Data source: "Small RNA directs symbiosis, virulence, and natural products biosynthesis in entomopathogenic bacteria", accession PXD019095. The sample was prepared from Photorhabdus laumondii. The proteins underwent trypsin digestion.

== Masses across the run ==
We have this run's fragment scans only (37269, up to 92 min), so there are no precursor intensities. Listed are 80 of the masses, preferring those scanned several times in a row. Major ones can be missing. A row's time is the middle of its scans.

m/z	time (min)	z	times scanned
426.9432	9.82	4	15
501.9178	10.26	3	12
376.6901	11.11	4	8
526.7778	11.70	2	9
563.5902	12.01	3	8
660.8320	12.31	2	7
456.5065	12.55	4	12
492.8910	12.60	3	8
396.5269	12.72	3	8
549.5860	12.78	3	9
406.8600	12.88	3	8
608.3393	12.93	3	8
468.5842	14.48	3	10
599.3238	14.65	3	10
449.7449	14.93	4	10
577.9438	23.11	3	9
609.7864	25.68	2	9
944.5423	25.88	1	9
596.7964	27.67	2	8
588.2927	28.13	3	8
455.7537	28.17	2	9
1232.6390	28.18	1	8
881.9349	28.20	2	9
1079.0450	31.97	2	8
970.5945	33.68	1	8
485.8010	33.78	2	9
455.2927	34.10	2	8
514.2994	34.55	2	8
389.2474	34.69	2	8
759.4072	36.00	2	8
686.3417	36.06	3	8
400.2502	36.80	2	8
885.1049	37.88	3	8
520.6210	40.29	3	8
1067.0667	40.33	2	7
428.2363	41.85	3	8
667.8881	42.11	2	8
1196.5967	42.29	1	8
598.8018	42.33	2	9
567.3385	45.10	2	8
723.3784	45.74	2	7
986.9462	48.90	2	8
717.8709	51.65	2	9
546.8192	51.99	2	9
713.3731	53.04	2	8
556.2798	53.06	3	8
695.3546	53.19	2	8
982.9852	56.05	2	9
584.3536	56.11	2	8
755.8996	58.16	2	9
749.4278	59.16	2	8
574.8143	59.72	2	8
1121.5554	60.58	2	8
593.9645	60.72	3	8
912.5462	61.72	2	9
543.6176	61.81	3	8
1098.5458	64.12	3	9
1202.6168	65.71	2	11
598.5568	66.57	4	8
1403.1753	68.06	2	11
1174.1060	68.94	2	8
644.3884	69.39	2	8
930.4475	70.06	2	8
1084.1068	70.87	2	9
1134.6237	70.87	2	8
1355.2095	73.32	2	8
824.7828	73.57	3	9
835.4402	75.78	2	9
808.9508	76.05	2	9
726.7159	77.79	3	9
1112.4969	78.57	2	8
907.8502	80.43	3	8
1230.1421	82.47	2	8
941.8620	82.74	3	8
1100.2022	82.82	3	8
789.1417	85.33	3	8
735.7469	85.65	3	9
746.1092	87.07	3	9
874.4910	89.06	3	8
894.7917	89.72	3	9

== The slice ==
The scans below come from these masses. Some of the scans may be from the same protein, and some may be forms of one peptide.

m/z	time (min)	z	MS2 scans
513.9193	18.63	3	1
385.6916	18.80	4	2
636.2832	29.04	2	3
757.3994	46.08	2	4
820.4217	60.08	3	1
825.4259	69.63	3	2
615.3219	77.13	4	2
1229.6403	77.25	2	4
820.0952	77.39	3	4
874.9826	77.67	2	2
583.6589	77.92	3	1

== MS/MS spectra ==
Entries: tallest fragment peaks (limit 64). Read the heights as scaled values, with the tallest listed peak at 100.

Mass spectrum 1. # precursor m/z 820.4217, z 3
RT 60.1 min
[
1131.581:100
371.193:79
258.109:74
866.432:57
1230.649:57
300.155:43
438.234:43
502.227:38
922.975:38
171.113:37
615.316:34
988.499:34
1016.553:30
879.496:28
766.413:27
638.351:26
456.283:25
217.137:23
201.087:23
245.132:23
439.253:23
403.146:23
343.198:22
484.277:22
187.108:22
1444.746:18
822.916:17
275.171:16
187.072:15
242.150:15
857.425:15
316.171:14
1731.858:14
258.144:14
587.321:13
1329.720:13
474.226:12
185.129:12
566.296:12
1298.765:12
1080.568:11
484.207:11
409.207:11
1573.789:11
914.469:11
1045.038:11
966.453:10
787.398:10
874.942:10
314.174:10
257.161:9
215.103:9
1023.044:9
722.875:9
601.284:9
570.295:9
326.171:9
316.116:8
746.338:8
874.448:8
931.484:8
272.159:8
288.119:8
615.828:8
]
Best match: IGEALMISAEDVVN[+0.9840]HIQSIYQK (0.99)
Protein: PAS domain-containing protein (GPY51_04735, A0A6L9JJW5)
Peak identities: y2 275.171; y3 438.234; y5 638.351; y6 766.413; y7 879.496; y8 1016.553; y9 1131.581; y9++ 566.296; y10 1230.649; y10++ 615.828; y11 1329.720; y12 1444.746; y12++ 722.875; y13 1573.789; y13++ 787.398; y14++ 822.916; y15 1731.858; y15++ 866.432; y16++ 922.975; y17++ 988.499; y18++ 1045.038; b2 171.113; b3 300.155; b4 371.193; b5 484.277; b6 615.316; y2-H2O 257.161; y2-NH3 258.144; y15-H2O++ 857.425; y16-NH3++ 914.469; a3 272.159; a4 343.198; a5 456.283; a6 587.321; internal-AL 185.129; internal-GE 187.072; internal-DV-CO 187.108; internal-EA 201.087; internal-DV 215.103; internal-LM-CO 217.137; internal-IQ 242.150; internal-LM 245.132; internal-GEA 258.109; internal-SAE 288.119; internal-EAL 314.174; internal-AED 316.116; internal-ALM 316.171; internal-SAED 403.146

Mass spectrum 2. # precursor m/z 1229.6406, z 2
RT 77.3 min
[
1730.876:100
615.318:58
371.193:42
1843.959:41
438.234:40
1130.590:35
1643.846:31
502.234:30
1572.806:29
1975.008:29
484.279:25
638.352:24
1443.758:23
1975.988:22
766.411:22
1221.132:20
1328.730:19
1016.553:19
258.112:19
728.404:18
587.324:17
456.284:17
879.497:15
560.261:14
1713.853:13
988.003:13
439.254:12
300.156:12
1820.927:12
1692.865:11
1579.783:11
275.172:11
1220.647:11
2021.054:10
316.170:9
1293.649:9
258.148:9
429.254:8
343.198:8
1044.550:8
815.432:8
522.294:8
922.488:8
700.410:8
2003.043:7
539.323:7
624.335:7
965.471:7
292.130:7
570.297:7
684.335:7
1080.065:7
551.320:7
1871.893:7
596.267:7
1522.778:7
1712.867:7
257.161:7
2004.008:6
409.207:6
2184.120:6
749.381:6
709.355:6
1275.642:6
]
Against scan 1, the neutral mass is about 0.98 Da lighter. The peaks in common include scan 1's b5, b6, y2, y3, y5, y6, y7 and y8. Moved by the same mass: scan 1's y9 to 1130.590, y11 to 1328.730, y12 to 1443.758, y13 to 1572.806, y15 to 1730.876.
Best match: IGEALMISAEDVVNHIQSIYQK (0.99)
Protein: PAS domain-containing protein (GPY51_04735, A0A6L9JJW5)
Peak identities: y2 275.172; y3 438.234; y4 551.320; y5 638.352; y6 766.411; y7 879.497; y8 1016.553; y9 1130.590; y11 1328.730; y12 1443.758; y13 1572.806; y14 1643.846; y15 1730.876; y16 1843.959; y16++ 922.488; y17 1975.008; y17++ 988.003; y18++ 1044.550; y19++ 1080.065; b3 300.156; b4 371.193; b5 484.279; b6 615.318; b7 728.404; b8 815.432; b15 1579.783; b16 1692.865; b17 1820.927; b19 2021.054; b20 2184.120; y2-H2O 257.161; y2-NH3 258.148; y6-NH3 749.381; y15-H2O 1712.867; y15-NH3 1713.853; b19-H2O 2003.043; b19-NH3 2004.008; a4 343.198; a5 456.284; a6 587.324; a7 700.410; prec-NH3++ 1221.132; internal-GEA 258.112; internal-YQ 292.130; internal-ALM 316.170; internal-ALMI 429.254; y17 13C 1975.988

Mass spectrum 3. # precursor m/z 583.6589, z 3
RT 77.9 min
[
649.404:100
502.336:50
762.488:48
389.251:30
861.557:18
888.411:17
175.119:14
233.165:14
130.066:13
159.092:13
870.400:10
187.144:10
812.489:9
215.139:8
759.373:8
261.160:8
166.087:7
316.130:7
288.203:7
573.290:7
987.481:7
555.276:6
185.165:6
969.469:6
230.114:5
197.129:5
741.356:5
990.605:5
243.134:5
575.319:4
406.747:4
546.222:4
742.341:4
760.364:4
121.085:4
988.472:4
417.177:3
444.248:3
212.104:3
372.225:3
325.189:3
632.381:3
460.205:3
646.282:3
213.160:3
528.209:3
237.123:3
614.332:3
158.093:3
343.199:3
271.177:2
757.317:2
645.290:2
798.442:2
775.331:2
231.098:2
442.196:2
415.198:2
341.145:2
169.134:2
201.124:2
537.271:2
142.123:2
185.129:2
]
Best match: LTQTEWEVLFLTLR (0.99)
Protein: PAS domain-containing protein (GPY51_04735, A0A6L9JJW5)
Peak identities: y1 175.119; y2 288.203; y3 389.251; y4 502.336; y5 649.404; y6 762.488; y7 861.557; y8 990.605; b2 215.139; b3 343.199; b4 444.248; b5 573.290; b6 759.373; b7 888.411; b8 987.481; y1-NH3 158.093; y2-NH3 271.177; y3-NH3 372.225; y5-NH3 632.381; b2-H2O 197.129; b3-H2O 325.189; b5-H2O 555.276; b6-H2O 741.356; b6-NH3 742.341; b7-H2O 870.400; b8-H2O 969.469; a2 187.144; internal-VL-CO 185.165; internal-TQ-H2O 212.104; internal-VL 213.160; internal-TQ 230.114; internal-TE 231.098; internal-LF-CO 233.165; internal-LF 261.160; internal-EW 316.130; internal-WEV 415.198; internal-TEW 417.177; internal-TQTE 460.205; internal-TEWE 546.222; imm. W 159.092; b6 13C 760.364; b8 13C 988.472

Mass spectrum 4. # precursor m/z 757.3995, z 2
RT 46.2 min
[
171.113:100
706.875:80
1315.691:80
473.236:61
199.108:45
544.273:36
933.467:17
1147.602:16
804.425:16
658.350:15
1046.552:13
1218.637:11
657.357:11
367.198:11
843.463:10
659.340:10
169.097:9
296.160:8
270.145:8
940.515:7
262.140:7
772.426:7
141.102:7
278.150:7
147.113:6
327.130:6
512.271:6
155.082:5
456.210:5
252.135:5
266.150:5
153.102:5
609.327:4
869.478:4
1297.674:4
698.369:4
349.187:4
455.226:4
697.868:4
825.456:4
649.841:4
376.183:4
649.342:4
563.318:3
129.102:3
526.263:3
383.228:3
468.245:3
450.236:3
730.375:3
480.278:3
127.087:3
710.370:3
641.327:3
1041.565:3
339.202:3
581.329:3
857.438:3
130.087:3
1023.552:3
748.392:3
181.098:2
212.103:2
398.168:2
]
Best match: TPPATLEFIAPNDK (0.99)
Protein: PAS domain-containing protein (GPY51_04735, A0A6L9JJW5)
Peak identities: y1 147.113; y2 262.140; y3 376.183; y4 473.236; y5 544.273; y6 657.357; y7 804.425; y8 933.467; y9 1046.552; y10 1147.602; y11 1218.637; y12 1315.691; y12++ 658.350; y13++ 706.875; b2 199.108; b3 296.160; b4 367.198; b5 468.245; b6 581.329; b7 710.370; b8 857.438; b10 1041.565; y1-H2O 129.102; y1-NH3 130.087; y4-H2O 455.226; y4-NH3 456.210; y5-H2O 526.263; y12-H2O 1297.674; y12-H2O++ 649.342; y12-NH3++ 649.841; y13-H2O++ 697.868; b2-H2O 181.098; b3-H2O 278.150; b4-H2O 349.187; b5-H2O 450.236; b6-H2O 563.318; b10-H2O 1023.552; a2 171.113; a4 339.202; prec-H2O++ 748.392; internal-PA-CO 141.102; internal-PA 169.097; internal-PN 212.103; internal-PAT-H2O 252.135; internal-PPA 266.150; internal-PAT 270.145; internal-PND 327.130; internal-PATL 383.228; internal-APND 398.168; internal-PPATL 480.278; internal-PATLE 512.271; internal-PPATLE 609.327; internal-PATLEF 659.340; y13-H2O++ 13C 698.369

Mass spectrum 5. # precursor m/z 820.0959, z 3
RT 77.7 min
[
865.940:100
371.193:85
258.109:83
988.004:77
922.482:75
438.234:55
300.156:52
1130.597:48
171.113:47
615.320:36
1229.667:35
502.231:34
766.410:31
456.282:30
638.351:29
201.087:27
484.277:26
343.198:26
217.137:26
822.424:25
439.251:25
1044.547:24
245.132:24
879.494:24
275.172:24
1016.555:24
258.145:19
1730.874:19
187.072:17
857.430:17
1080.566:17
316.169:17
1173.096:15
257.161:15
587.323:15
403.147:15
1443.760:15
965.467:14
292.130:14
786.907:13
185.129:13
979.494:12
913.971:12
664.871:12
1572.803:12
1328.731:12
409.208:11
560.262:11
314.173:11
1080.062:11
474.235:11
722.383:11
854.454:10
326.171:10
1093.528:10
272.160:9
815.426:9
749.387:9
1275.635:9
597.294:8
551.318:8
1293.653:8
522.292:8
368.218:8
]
The same neutral mass as scan 2, at another charge and at about the same time. Shared peaks include that scan's y11, y12, y13, y15, y16++, y17++, y18++ and y19++.
Best match: IGEALMISAEDVVNHIQSIYQK (0.99)
Protein: PAS domain-containing protein (GPY51_04735, A0A6L9JJW5)
Peak identities: y2 275.172; y3 438.234; y4 551.318; y5 638.351; y6 766.410; y7 879.494; y8 1016.555; y9 1130.597; y10 1229.667; y11 1328.731; y11++ 664.871; y12 1443.760; y12++ 722.383; y13 1572.803; y13++ 786.907; y14++ 822.424; y15 1730.874; y15++ 865.940; y16++ 922.482; y17++ 988.004; y18++ 1044.547; y19++ 1080.062; y21++ 1173.096; b2 171.113; b3 300.156; b4 371.193; b5 484.277; b6 615.320; y2-H2O 257.161; y2-NH3 258.145; y6-NH3 749.387; y15-NH3++ 857.430; y16-NH3++ 913.971; y17-NH3++ 979.494; a3 272.160; a4 343.198; a5 456.282; a6 587.323; internal-AL 185.129; internal-GE 187.072; internal-EA 201.087; internal-LM-CO 217.137; internal-LM 245.132; internal-GEA 258.109; internal-YQ 292.130; internal-EAL 314.173; internal-ALM 316.169; internal-SAED 403.147; y19++ 13C 1080.566

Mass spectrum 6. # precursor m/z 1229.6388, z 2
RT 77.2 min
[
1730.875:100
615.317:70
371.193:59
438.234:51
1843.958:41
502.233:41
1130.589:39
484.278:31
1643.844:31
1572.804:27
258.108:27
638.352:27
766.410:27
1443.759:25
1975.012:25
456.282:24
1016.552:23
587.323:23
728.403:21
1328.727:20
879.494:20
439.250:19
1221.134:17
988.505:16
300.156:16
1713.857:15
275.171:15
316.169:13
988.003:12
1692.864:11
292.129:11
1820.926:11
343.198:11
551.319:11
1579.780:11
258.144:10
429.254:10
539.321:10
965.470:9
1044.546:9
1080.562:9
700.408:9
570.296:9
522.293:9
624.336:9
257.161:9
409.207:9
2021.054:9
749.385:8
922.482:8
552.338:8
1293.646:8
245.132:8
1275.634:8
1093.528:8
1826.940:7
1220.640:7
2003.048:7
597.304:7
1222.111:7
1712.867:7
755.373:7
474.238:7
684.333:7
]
The same neutral mass as scan 5, in a different charge state and at about the same time. Shared peaks include scan 5's y8, y9, y12, y13, y15, y16++, y17++ and y18++.
Best match: IGEALMISAEDVVNHIQSIYQK (0.99)
Protein: PAS domain-containing protein (GPY51_04735, A0A6L9JJW5)
Peak identities: y2 275.171; y3 438.234; y4 551.319; y5 638.352; y6 766.410; y7 879.494; y8 1016.552; y9 1130.589; y12 1443.759; y13 1572.804; y14 1643.844; y15 1730.875; y16 1843.958; y16++ 922.482; y17 1975.012; y17++ 988.003; y18++ 1044.546; b3 300.156; b4 371.193; b5 484.278; b6 615.317; b7 728.403; b15 1579.780; b16 1692.864; b17 1820.926; b19 2021.054; y2-H2O 257.161; y2-NH3 258.144; y6-NH3 749.385; y15-H2O 1712.867; y15-NH3 1713.857; y16-NH3 1826.940; b6-H2O 597.304; a4 343.198; a5 456.282; a6 587.323; a7 700.408; prec-H2O++ 1220.640; prec-NH3++ 1221.134; internal-LM 245.132; internal-GEA 258.108; internal-YQ 292.129; internal-ALM 316.169; internal-ALMI 429.254; y17++ 13C 988.505

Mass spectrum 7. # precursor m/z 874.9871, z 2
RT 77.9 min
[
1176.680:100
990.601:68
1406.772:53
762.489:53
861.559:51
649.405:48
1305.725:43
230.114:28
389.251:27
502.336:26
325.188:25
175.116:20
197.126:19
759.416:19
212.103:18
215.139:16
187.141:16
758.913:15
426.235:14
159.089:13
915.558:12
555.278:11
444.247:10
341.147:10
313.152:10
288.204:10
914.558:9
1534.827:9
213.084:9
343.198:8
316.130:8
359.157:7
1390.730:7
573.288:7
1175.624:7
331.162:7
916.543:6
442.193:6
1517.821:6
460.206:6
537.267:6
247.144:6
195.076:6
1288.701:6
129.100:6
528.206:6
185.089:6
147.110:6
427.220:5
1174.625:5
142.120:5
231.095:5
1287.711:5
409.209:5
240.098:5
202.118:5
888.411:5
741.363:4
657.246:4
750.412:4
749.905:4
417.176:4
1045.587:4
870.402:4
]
The same neutral mass as scan 3, at another charge and at about the same time. Shared peaks include scan 3's b7, y2, y3, y4, y5, y6, y7 and y8.
Best match: LTQTEWEVLFLTLR (0.99)
Protein: PAS domain-containing protein (GPY51_04735, A0A6L9JJW5)
Peak identities: y2 288.204; y3 389.251; y4 502.336; y5 649.405; y6 762.489; y7 861.559; y8 990.601; y9 1176.680; y10 1305.725; y11 1406.772; y12 1534.827; b2 215.139; b3 343.198; b4 444.247; b5 573.288; b7 888.411; y10-H2O 1287.711; y10-NH3 1288.701; y12-H2O++ 758.913; b3-H2O 325.188; b4-H2O 426.235; b4-NH3 427.220; b5-H2O 555.278; b6-H2O 741.363; b7-H2O 870.402; internal-TQ-CO 202.118; internal-TQ-H2O 212.103; internal-TE-H2O 213.084; internal-TQ 230.114; internal-TE 231.095; internal-TQT-H2O 313.152; internal-EW 316.130; internal-TQT 331.162; internal-QTE-H2O 341.147; internal-QTE 359.157; internal-TEW 417.176; internal-TQTE 460.206; y12-H2O++ 13C 759.416

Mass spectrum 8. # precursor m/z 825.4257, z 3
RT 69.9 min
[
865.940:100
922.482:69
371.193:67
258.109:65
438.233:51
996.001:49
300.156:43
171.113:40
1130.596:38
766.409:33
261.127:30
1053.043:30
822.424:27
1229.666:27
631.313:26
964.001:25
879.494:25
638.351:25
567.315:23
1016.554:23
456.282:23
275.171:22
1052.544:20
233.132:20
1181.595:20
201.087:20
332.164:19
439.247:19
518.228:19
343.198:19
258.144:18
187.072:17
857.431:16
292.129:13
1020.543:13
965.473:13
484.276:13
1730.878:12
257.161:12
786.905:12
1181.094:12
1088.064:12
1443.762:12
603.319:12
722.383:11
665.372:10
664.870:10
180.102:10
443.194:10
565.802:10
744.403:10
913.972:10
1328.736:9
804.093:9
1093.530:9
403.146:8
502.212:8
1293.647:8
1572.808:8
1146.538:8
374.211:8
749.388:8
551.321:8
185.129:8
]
Relative to scan 2, this peptide measures about 15.99 Da heavier. The peaks in common include scan 2's y7, y8, y9, y11, y12, y13, y15 and y16++. Moved by the same mass, divided by the ion's charge: that scan's b6 to 631.313, b7 to 744.403, y17++ to 996.001, y18++ to 1052.544, y19++ to 1088.064.
Best match: IGEALM[+15.9949]ISAEDVVNHIQSIYQK (0.99)
Protein: PAS domain-containing protein (GPY51_04735, A0A6L9JJW5)
Peak identities: y2 275.171; y3 438.233; y4 551.321; y5 638.351; y6 766.409; y7 879.494; y8 1016.554; y9 1130.596; y9++ 565.802; y10 1229.666; y11 1328.736; y11++ 664.870; y12 1443.762; y12++ 722.383; y13 1572.808; y13++ 786.905; y14++ 822.424; y15 1730.878; y15++ 865.940; y16++ 922.482; y17++ 996.001; y18++ 1052.544; y19++ 1088.064; y21++ 1181.094; b2 171.113; b3 300.156; b4 371.193; b5 484.276; b6 631.313; b7 744.403; b11 1146.538; y2-H2O 257.161; y2-NH3 258.144; y6-NH3 749.388; y15-NH3++ 857.431; y16-NH3++ 913.972; y17-CH4SO++ 964.001; y18-CH4SO++ 1020.543; b6-CH4SO 567.315; b12-CH4SO 1181.595; a4 343.198; a5 456.282; a6 603.319; prec-CH4SO+++ 804.093; internal-AL 185.129; internal-GE 187.072; internal-EA 201.087; internal-LM[+15.9949]-CO 233.132; internal-GEA 258.109; internal-LM[+15.9949] 261.127; internal-YQ 292.129; internal-ALM[+15.9949] 332.164; internal-LM[+15.9949]I 374.211; internal-SAED 403.146; y11++ 13C 665.372; y18++ 13C 1053.043

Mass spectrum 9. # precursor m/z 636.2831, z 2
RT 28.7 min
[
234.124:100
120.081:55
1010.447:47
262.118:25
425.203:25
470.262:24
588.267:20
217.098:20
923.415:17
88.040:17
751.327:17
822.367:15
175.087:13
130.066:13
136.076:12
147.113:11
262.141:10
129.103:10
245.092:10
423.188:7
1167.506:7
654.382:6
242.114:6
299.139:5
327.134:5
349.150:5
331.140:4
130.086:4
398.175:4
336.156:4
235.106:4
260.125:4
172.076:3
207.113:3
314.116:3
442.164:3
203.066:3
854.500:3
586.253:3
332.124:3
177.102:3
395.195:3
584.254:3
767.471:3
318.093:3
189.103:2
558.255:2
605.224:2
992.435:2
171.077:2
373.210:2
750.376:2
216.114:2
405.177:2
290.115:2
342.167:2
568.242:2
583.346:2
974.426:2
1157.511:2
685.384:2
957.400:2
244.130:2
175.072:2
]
Best match: NFSTAYYYDK (0.99)
Protein: PAS domain-containing protein (GPY51_04735, A0A6L9JJW5)
Peak identities: y1 147.113; y2 262.141; y3 425.203; y4 588.267; y5 751.327; y6 822.367; y7 923.415; y9 1157.511; b2 262.118; b3 349.150; y1-H2O 129.103; y1-NH3 130.086; y2-H2O 244.130; b2-NH3 245.092; b3-H2O 331.140; b3-NH3 332.124; a2 234.124; internal-FS-CO 207.113; internal-FS-H2O 217.098; internal-FS 235.106; internal-STA-H2O 242.114; internal-STA 260.125; internal-YY-CO 299.139; internal-YY 327.134; internal-FST 336.156; internal-AYY 398.175; internal-STAY 423.188; internal-YYD 442.164; internal-YYYD 605.224; imm. D 88.040; imm. F 120.081; imm. Y 136.076

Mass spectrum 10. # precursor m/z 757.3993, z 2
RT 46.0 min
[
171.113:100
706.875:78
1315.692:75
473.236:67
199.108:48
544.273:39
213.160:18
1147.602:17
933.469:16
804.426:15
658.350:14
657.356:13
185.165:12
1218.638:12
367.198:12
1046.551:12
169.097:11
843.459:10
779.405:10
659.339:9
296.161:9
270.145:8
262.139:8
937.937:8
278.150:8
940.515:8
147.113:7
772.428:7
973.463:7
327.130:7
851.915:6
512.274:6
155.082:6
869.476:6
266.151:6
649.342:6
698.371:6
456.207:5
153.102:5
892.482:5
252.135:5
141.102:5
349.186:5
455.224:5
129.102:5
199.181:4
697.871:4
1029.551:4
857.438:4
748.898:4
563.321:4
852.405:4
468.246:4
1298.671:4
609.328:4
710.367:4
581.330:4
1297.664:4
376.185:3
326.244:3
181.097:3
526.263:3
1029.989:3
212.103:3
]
Same precursor as scan 4 and at about the same time. Recurring here: scan 4's y7, y8, y9, y10, y11, y12, y12++ and y13++.
Best match: TPPATLEFIAPNDK (0.99)
Protein: PAS domain-containing protein (GPY51_04735, A0A6L9JJW5)
Peak identities: y1 147.113; y2 262.139; y3 376.185; y4 473.236; y5 544.273; y6 657.356; y7 804.426; y8 933.469; y9 1046.551; y10 1147.602; y11 1218.638; y12 1315.692; y12++ 658.350; y13++ 706.875; b2 199.108; b3 296.161; b4 367.198; b5 468.246; b6 581.330; b7 710.367; b8 857.438; y1-H2O 129.102; y4-H2O 455.224; y4-NH3 456.207; y5-H2O 526.263; y12-NH3 1298.671; y12-H2O++ 649.342; y13-H2O++ 697.871; b2-H2O 181.097; b3-H2O 278.150; b4-H2O 349.186; b6-H2O 563.321; a2 171.113; internal-PA-CO 141.102; internal-PA 169.097; internal-PN 212.103; internal-PAT-H2O 252.135; internal-PPA 266.151; internal-PAT 270.145; internal-PND 327.130; internal-PATLE 512.274; internal-PPATLE 609.328; internal-PATLEF 659.339; y13-H2O++ 13C 698.371

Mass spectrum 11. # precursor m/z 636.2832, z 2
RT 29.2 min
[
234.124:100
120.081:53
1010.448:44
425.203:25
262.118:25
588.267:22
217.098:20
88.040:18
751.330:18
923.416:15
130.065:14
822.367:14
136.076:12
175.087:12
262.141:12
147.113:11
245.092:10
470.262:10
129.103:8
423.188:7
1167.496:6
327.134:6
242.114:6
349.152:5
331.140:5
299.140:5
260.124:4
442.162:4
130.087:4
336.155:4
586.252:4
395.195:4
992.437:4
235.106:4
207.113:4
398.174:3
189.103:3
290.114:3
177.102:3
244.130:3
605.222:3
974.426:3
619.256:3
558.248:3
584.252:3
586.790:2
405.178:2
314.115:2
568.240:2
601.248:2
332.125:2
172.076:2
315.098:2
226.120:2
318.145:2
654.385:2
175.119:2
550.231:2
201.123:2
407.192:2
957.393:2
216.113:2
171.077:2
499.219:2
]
The same precursor as scan 9 and at about the same time. The peaks in common include scan 9's b3, y1, y2, y3, y4, y5, y6 and y7.
Best match: NFSTAYYYDK (0.99)
Protein: PAS domain-containing protein (GPY51_04735, A0A6L9JJW5)
Peak identities: y1 147.113; y2 262.141; y3 425.203; y4 588.267; y5 751.330; y6 822.367; y7 923.416; b2 262.118; b3 349.152; y1-H2O 129.103; y1-NH3 130.087; y2-H2O 244.130; y3-H2O 407.192; b2-NH3 245.092; b3-H2O 331.140; b3-NH3 332.125; a2 234.124; internal-FS-CO 207.113; internal-FS-H2O 217.098; internal-FS 235.106; internal-STA-H2O 242.114; internal-STA 260.124; internal-YY-CO 299.140; internal-FST-H2O 318.145; internal-YY 327.134; internal-FST 336.155; internal-AYY 398.174; internal-STAY 423.188; internal-YYD 442.162; internal-TAYY 499.219; internal-YYYD 605.222; imm. D 88.040; imm. F 120.081; imm. Y 136.076

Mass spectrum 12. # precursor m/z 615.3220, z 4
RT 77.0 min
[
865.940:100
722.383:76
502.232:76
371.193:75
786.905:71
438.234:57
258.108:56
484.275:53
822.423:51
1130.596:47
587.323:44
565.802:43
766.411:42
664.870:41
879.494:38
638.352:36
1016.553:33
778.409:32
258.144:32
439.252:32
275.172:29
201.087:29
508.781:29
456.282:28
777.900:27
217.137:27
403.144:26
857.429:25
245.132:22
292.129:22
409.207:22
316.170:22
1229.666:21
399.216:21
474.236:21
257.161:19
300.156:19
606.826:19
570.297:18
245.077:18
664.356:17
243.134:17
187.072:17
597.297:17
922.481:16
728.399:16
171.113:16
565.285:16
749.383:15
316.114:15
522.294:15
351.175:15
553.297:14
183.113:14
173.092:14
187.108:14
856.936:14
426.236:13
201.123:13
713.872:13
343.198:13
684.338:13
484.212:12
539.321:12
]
The same neutral mass as scan 6, in a different charge state and at about the same time. Recurring here: that scan's y2, y3, y5, y6, y7, y8, y9 and y16++.
Best match: IGEALMISAEDVVNHIQSIYQK (0.99)
Protein: PAS domain-containing protein (GPY51_04735, A0A6L9JJW5)
Peak identities: y2 275.172; y3 438.234; y5 638.352; y6 766.411; y7 879.494; y8 1016.553; y8++ 508.781; y9 1130.596; y9++ 565.802; y10 1229.666; y11++ 664.870; y12++ 722.383; y13++ 786.905; y14++ 822.423; y15++ 865.940; y16++ 922.481; b2 171.113; b3 300.156; b4 371.193; b5 484.275; b7 728.399; y2-H2O 257.161; y2-NH3 258.144; y6-NH3 749.383; y10-NH3++ 606.826; y12-NH3++ 713.872; y13-H2O++ 777.900; y15-H2O++ 856.936; y15-NH3++ 857.429; a4 343.198; a5 456.282; internal-EA-CO 173.092; internal-IS-H2O 183.113; internal-GE 187.072; internal-EA 201.087; internal-IS 201.123; internal-LM-CO 217.137; internal-ED 245.077; internal-LM 245.132; internal-GEA 258.108; internal-YQ 292.129; internal-AED 316.114; internal-ALM 316.170; internal-VNH 351.175; internal-SAED 403.144; y13-H2O++ 13C 778.409

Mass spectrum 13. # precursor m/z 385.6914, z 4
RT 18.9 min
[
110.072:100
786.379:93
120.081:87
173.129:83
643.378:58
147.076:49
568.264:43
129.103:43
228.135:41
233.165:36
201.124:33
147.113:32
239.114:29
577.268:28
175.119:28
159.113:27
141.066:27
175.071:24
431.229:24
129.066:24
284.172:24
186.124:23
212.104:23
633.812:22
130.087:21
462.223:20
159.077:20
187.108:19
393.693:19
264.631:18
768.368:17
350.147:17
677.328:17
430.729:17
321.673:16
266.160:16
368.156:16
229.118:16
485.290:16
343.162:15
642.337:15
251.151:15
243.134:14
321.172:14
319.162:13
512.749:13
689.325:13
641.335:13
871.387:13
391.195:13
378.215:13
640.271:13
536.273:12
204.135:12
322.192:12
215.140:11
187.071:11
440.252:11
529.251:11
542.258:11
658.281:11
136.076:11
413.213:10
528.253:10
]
Best match: VSSLETHPFEEHK (0.99)
Protein: PAS domain-containing protein (GPY51_04735, A0A6L9JJW5)
Peak identities: y1 147.113; y2 284.172; y3 413.213; y4 542.258; y5 689.325; y6 786.379; y6++ 393.693; y7++ 462.223; y8++ 512.749; y9++ 577.268; y10++ 633.812; y11++ 677.328; b2 187.108; y1-H2O 129.103; y1-NH3 130.087; y2-H2O 266.160; y6-H2O 768.368; y9-H2O++ 568.264; a2 159.113; internal-ETH-H2O 350.147; internal-ETH 368.156; internal-PFEEH 640.271; imm. H 110.072; imm. F 120.081

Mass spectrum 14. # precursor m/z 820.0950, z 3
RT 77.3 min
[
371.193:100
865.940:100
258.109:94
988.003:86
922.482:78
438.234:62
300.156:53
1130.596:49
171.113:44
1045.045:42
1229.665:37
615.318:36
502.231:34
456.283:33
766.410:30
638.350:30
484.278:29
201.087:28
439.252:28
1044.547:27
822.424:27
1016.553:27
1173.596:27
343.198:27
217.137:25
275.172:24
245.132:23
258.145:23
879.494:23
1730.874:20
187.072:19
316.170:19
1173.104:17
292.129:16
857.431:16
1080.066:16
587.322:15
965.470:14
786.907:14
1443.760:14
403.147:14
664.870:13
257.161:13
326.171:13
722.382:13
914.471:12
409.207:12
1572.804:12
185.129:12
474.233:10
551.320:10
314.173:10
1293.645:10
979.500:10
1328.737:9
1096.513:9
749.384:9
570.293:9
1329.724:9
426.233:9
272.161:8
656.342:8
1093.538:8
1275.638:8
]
The same neutral mass as scan 6, at another charge and at about the same time. Shared peaks include scan 6's y8, y9, y12, y13, y15, y16++, y17++ and y18++.
Best match: IGEALMISAEDVVNHIQSIYQK (0.99)
Protein: PAS domain-containing protein (GPY51_04735, A0A6L9JJW5)
Peak identities: y2 275.172; y3 438.234; y4 551.320; y5 638.350; y6 766.410; y7 879.494; y8 1016.553; y9 1130.596; y10 1229.665; y11 1328.737; y11++ 664.870; y12 1443.760; y12++ 722.382; y13 1572.804; y13++ 786.907; y14++ 822.424; y15 1730.874; y15++ 865.940; y16++ 922.482; y17++ 988.003; y18++ 1044.547; y19++ 1080.066; y21++ 1173.104; b2 171.113; b3 300.156; b4 371.193; b5 484.278; b6 615.318; y2-H2O 257.161; y2-NH3 258.145; y6-NH3 749.384; y15-NH3++ 857.431; a3 272.161; a4 343.198; a5 456.283; a6 587.322; internal-AL 185.129; internal-GE 187.072; internal-EA 201.087; internal-LM-CO 217.137; internal-LM 245.132; internal-GEA 258.109; internal-YQ 292.129; internal-EAL 314.173; internal-ALM 316.170; internal-SAED 403.147; y18++ 13C 1045.045; y21++ 13C 1173.596; y11 13C 1329.724

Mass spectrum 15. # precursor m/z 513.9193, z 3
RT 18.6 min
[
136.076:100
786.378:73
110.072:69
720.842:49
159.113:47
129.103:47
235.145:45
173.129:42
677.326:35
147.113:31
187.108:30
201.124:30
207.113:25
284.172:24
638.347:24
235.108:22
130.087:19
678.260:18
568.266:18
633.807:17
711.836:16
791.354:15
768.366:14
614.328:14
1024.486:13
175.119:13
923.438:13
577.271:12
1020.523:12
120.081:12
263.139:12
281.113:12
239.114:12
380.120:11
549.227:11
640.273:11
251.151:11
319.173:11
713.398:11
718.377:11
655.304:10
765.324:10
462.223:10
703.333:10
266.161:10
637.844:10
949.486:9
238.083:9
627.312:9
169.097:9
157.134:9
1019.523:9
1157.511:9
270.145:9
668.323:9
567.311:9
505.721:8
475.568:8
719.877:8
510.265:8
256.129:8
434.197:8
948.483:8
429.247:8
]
Same neutral mass as scan 13, at another charge and at about the same time. Recurring here: scan 13's b2, y1, y2, y6, y7++, y9++, y10++ and y11++.
Best match: VSSLETHPFEEHK (0.99)
Protein: PAS domain-containing protein (GPY51_04735, A0A6L9JJW5)
Peak identities: y1 147.113; y2 284.172; y3++ 207.113; y6 786.378; y7 923.438; y7++ 462.223; y8 1024.486; y9++ 577.271; y10++ 633.807; y11++ 677.326; y12++ 720.842; b2 187.108; y1-H2O 129.103; y1-NH3 130.087; y2-H2O 266.161; y6-H2O 768.366; y9-H2O++ 568.266; y11-H2O++ 668.323; y12-H2O++ 711.836; b2-H2O 169.097; b3-H2O 256.129; a2 159.113; internal-SL-CO 173.129; internal-SL 201.124; internal-TH 239.114; internal-PFEEH 640.273; imm. H 110.072; imm. F 120.081

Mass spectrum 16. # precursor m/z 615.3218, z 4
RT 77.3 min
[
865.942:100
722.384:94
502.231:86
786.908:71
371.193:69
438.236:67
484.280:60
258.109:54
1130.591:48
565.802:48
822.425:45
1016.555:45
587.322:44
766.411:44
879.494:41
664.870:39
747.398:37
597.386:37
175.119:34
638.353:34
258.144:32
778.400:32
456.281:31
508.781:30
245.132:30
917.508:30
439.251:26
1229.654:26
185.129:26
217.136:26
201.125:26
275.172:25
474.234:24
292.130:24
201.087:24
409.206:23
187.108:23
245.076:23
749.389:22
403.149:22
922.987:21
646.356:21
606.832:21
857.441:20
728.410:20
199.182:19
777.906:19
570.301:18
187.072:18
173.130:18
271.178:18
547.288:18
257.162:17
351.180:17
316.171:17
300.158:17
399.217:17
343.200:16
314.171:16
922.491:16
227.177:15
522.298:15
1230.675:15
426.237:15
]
The same precursor as scan 12 and at about the same time. The peaks in common include that scan's y9, y9++, y11++, y12++, y13++, y14++, y15++ and y16++.
Best match: IGEALMISAEDVVNHIQSIYQK (0.99)
Protein: PAS domain-containing protein (GPY51_04735, A0A6L9JJW5)
Peak identities: y2 275.172; y3 438.236; y5 638.353; y6 766.411; y7 879.494; y8 1016.555; y8++ 508.781; y9 1130.591; y9++ 565.802; y11++ 664.870; y12++ 722.384; y13++ 786.908; y14++ 822.425; y15++ 865.942; y16++ 922.491; b3 300.158; b4 371.193; b5 484.280; b7 728.410; y2-H2O 257.162; y2-NH3 258.144; y6-NH3 749.389; y10-NH3++ 606.832; y13-H2O++ 777.906; y13-NH3++ 778.400; a4 343.200; a5 456.281; prec++ 1229.654; internal-IS-CO 173.130; internal-AL 185.129; internal-GE 187.072; internal-EA 201.087; internal-IS 201.125; internal-LM-CO 217.136; internal-ED 245.076; internal-LM 245.132; internal-GEA 258.109; internal-YQ 292.130; internal-EAL 314.171; internal-ALM 316.171; internal-VNH 351.180; internal-SAED 403.149; y16++ 13C 922.987

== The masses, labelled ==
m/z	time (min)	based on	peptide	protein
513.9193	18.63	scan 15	VSSLETHPFEEHK	PAS domain-containing protein (A0A6L9JJW5)
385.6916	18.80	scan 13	VSSLETHPFEEHK	PAS domain-containing protein (A0A6L9JJW5)
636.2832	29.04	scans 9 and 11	NFSTAYYYDK	PAS domain-containing protein (A0A6L9JJW5)
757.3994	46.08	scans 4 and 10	TPPATLEFIAPNDK	PAS domain-containing protein (A0A6L9JJW5)
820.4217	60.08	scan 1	IGEALMISAEDVVN[+0.9840]HIQSIYQK	PAS domain-containing protein (A0A6L9JJW5)
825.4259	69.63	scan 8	IGEALM[+15.9949]ISAEDVVNHIQSIYQK	PAS domain-containing protein (A0A6L9JJW5)
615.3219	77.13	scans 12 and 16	IGEALMISAEDVVNHIQSIYQK	PAS domain-containing protein (A0A6L9JJW5)
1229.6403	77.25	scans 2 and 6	IGEALMISAEDVVNHIQSIYQK	PAS domain-containing protein (A0A6L9JJW5)
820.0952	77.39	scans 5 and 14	IGEALMISAEDVVNHIQSIYQK	PAS domain-containing protein (A0A6L9JJW5)
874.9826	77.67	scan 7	LTQTEWEVLFLTLR	PAS domain-containing protein (A0A6L9JJW5)
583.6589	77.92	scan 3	LTQTEWEVLFLTLR	PAS domain-containing protein (A0A6L9JJW5)

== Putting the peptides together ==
- Scans 1, 2, 3, 4, 5, 6, 7, 8, 9, 10, 11, 12, 13, 14, 15 and 16: 5 peptides of PAS domain-containing protein (GPY51_04735, A0A6L9JJW5). These scans cover residues 87-99, 130-167 and 174-195 of its 230 residues.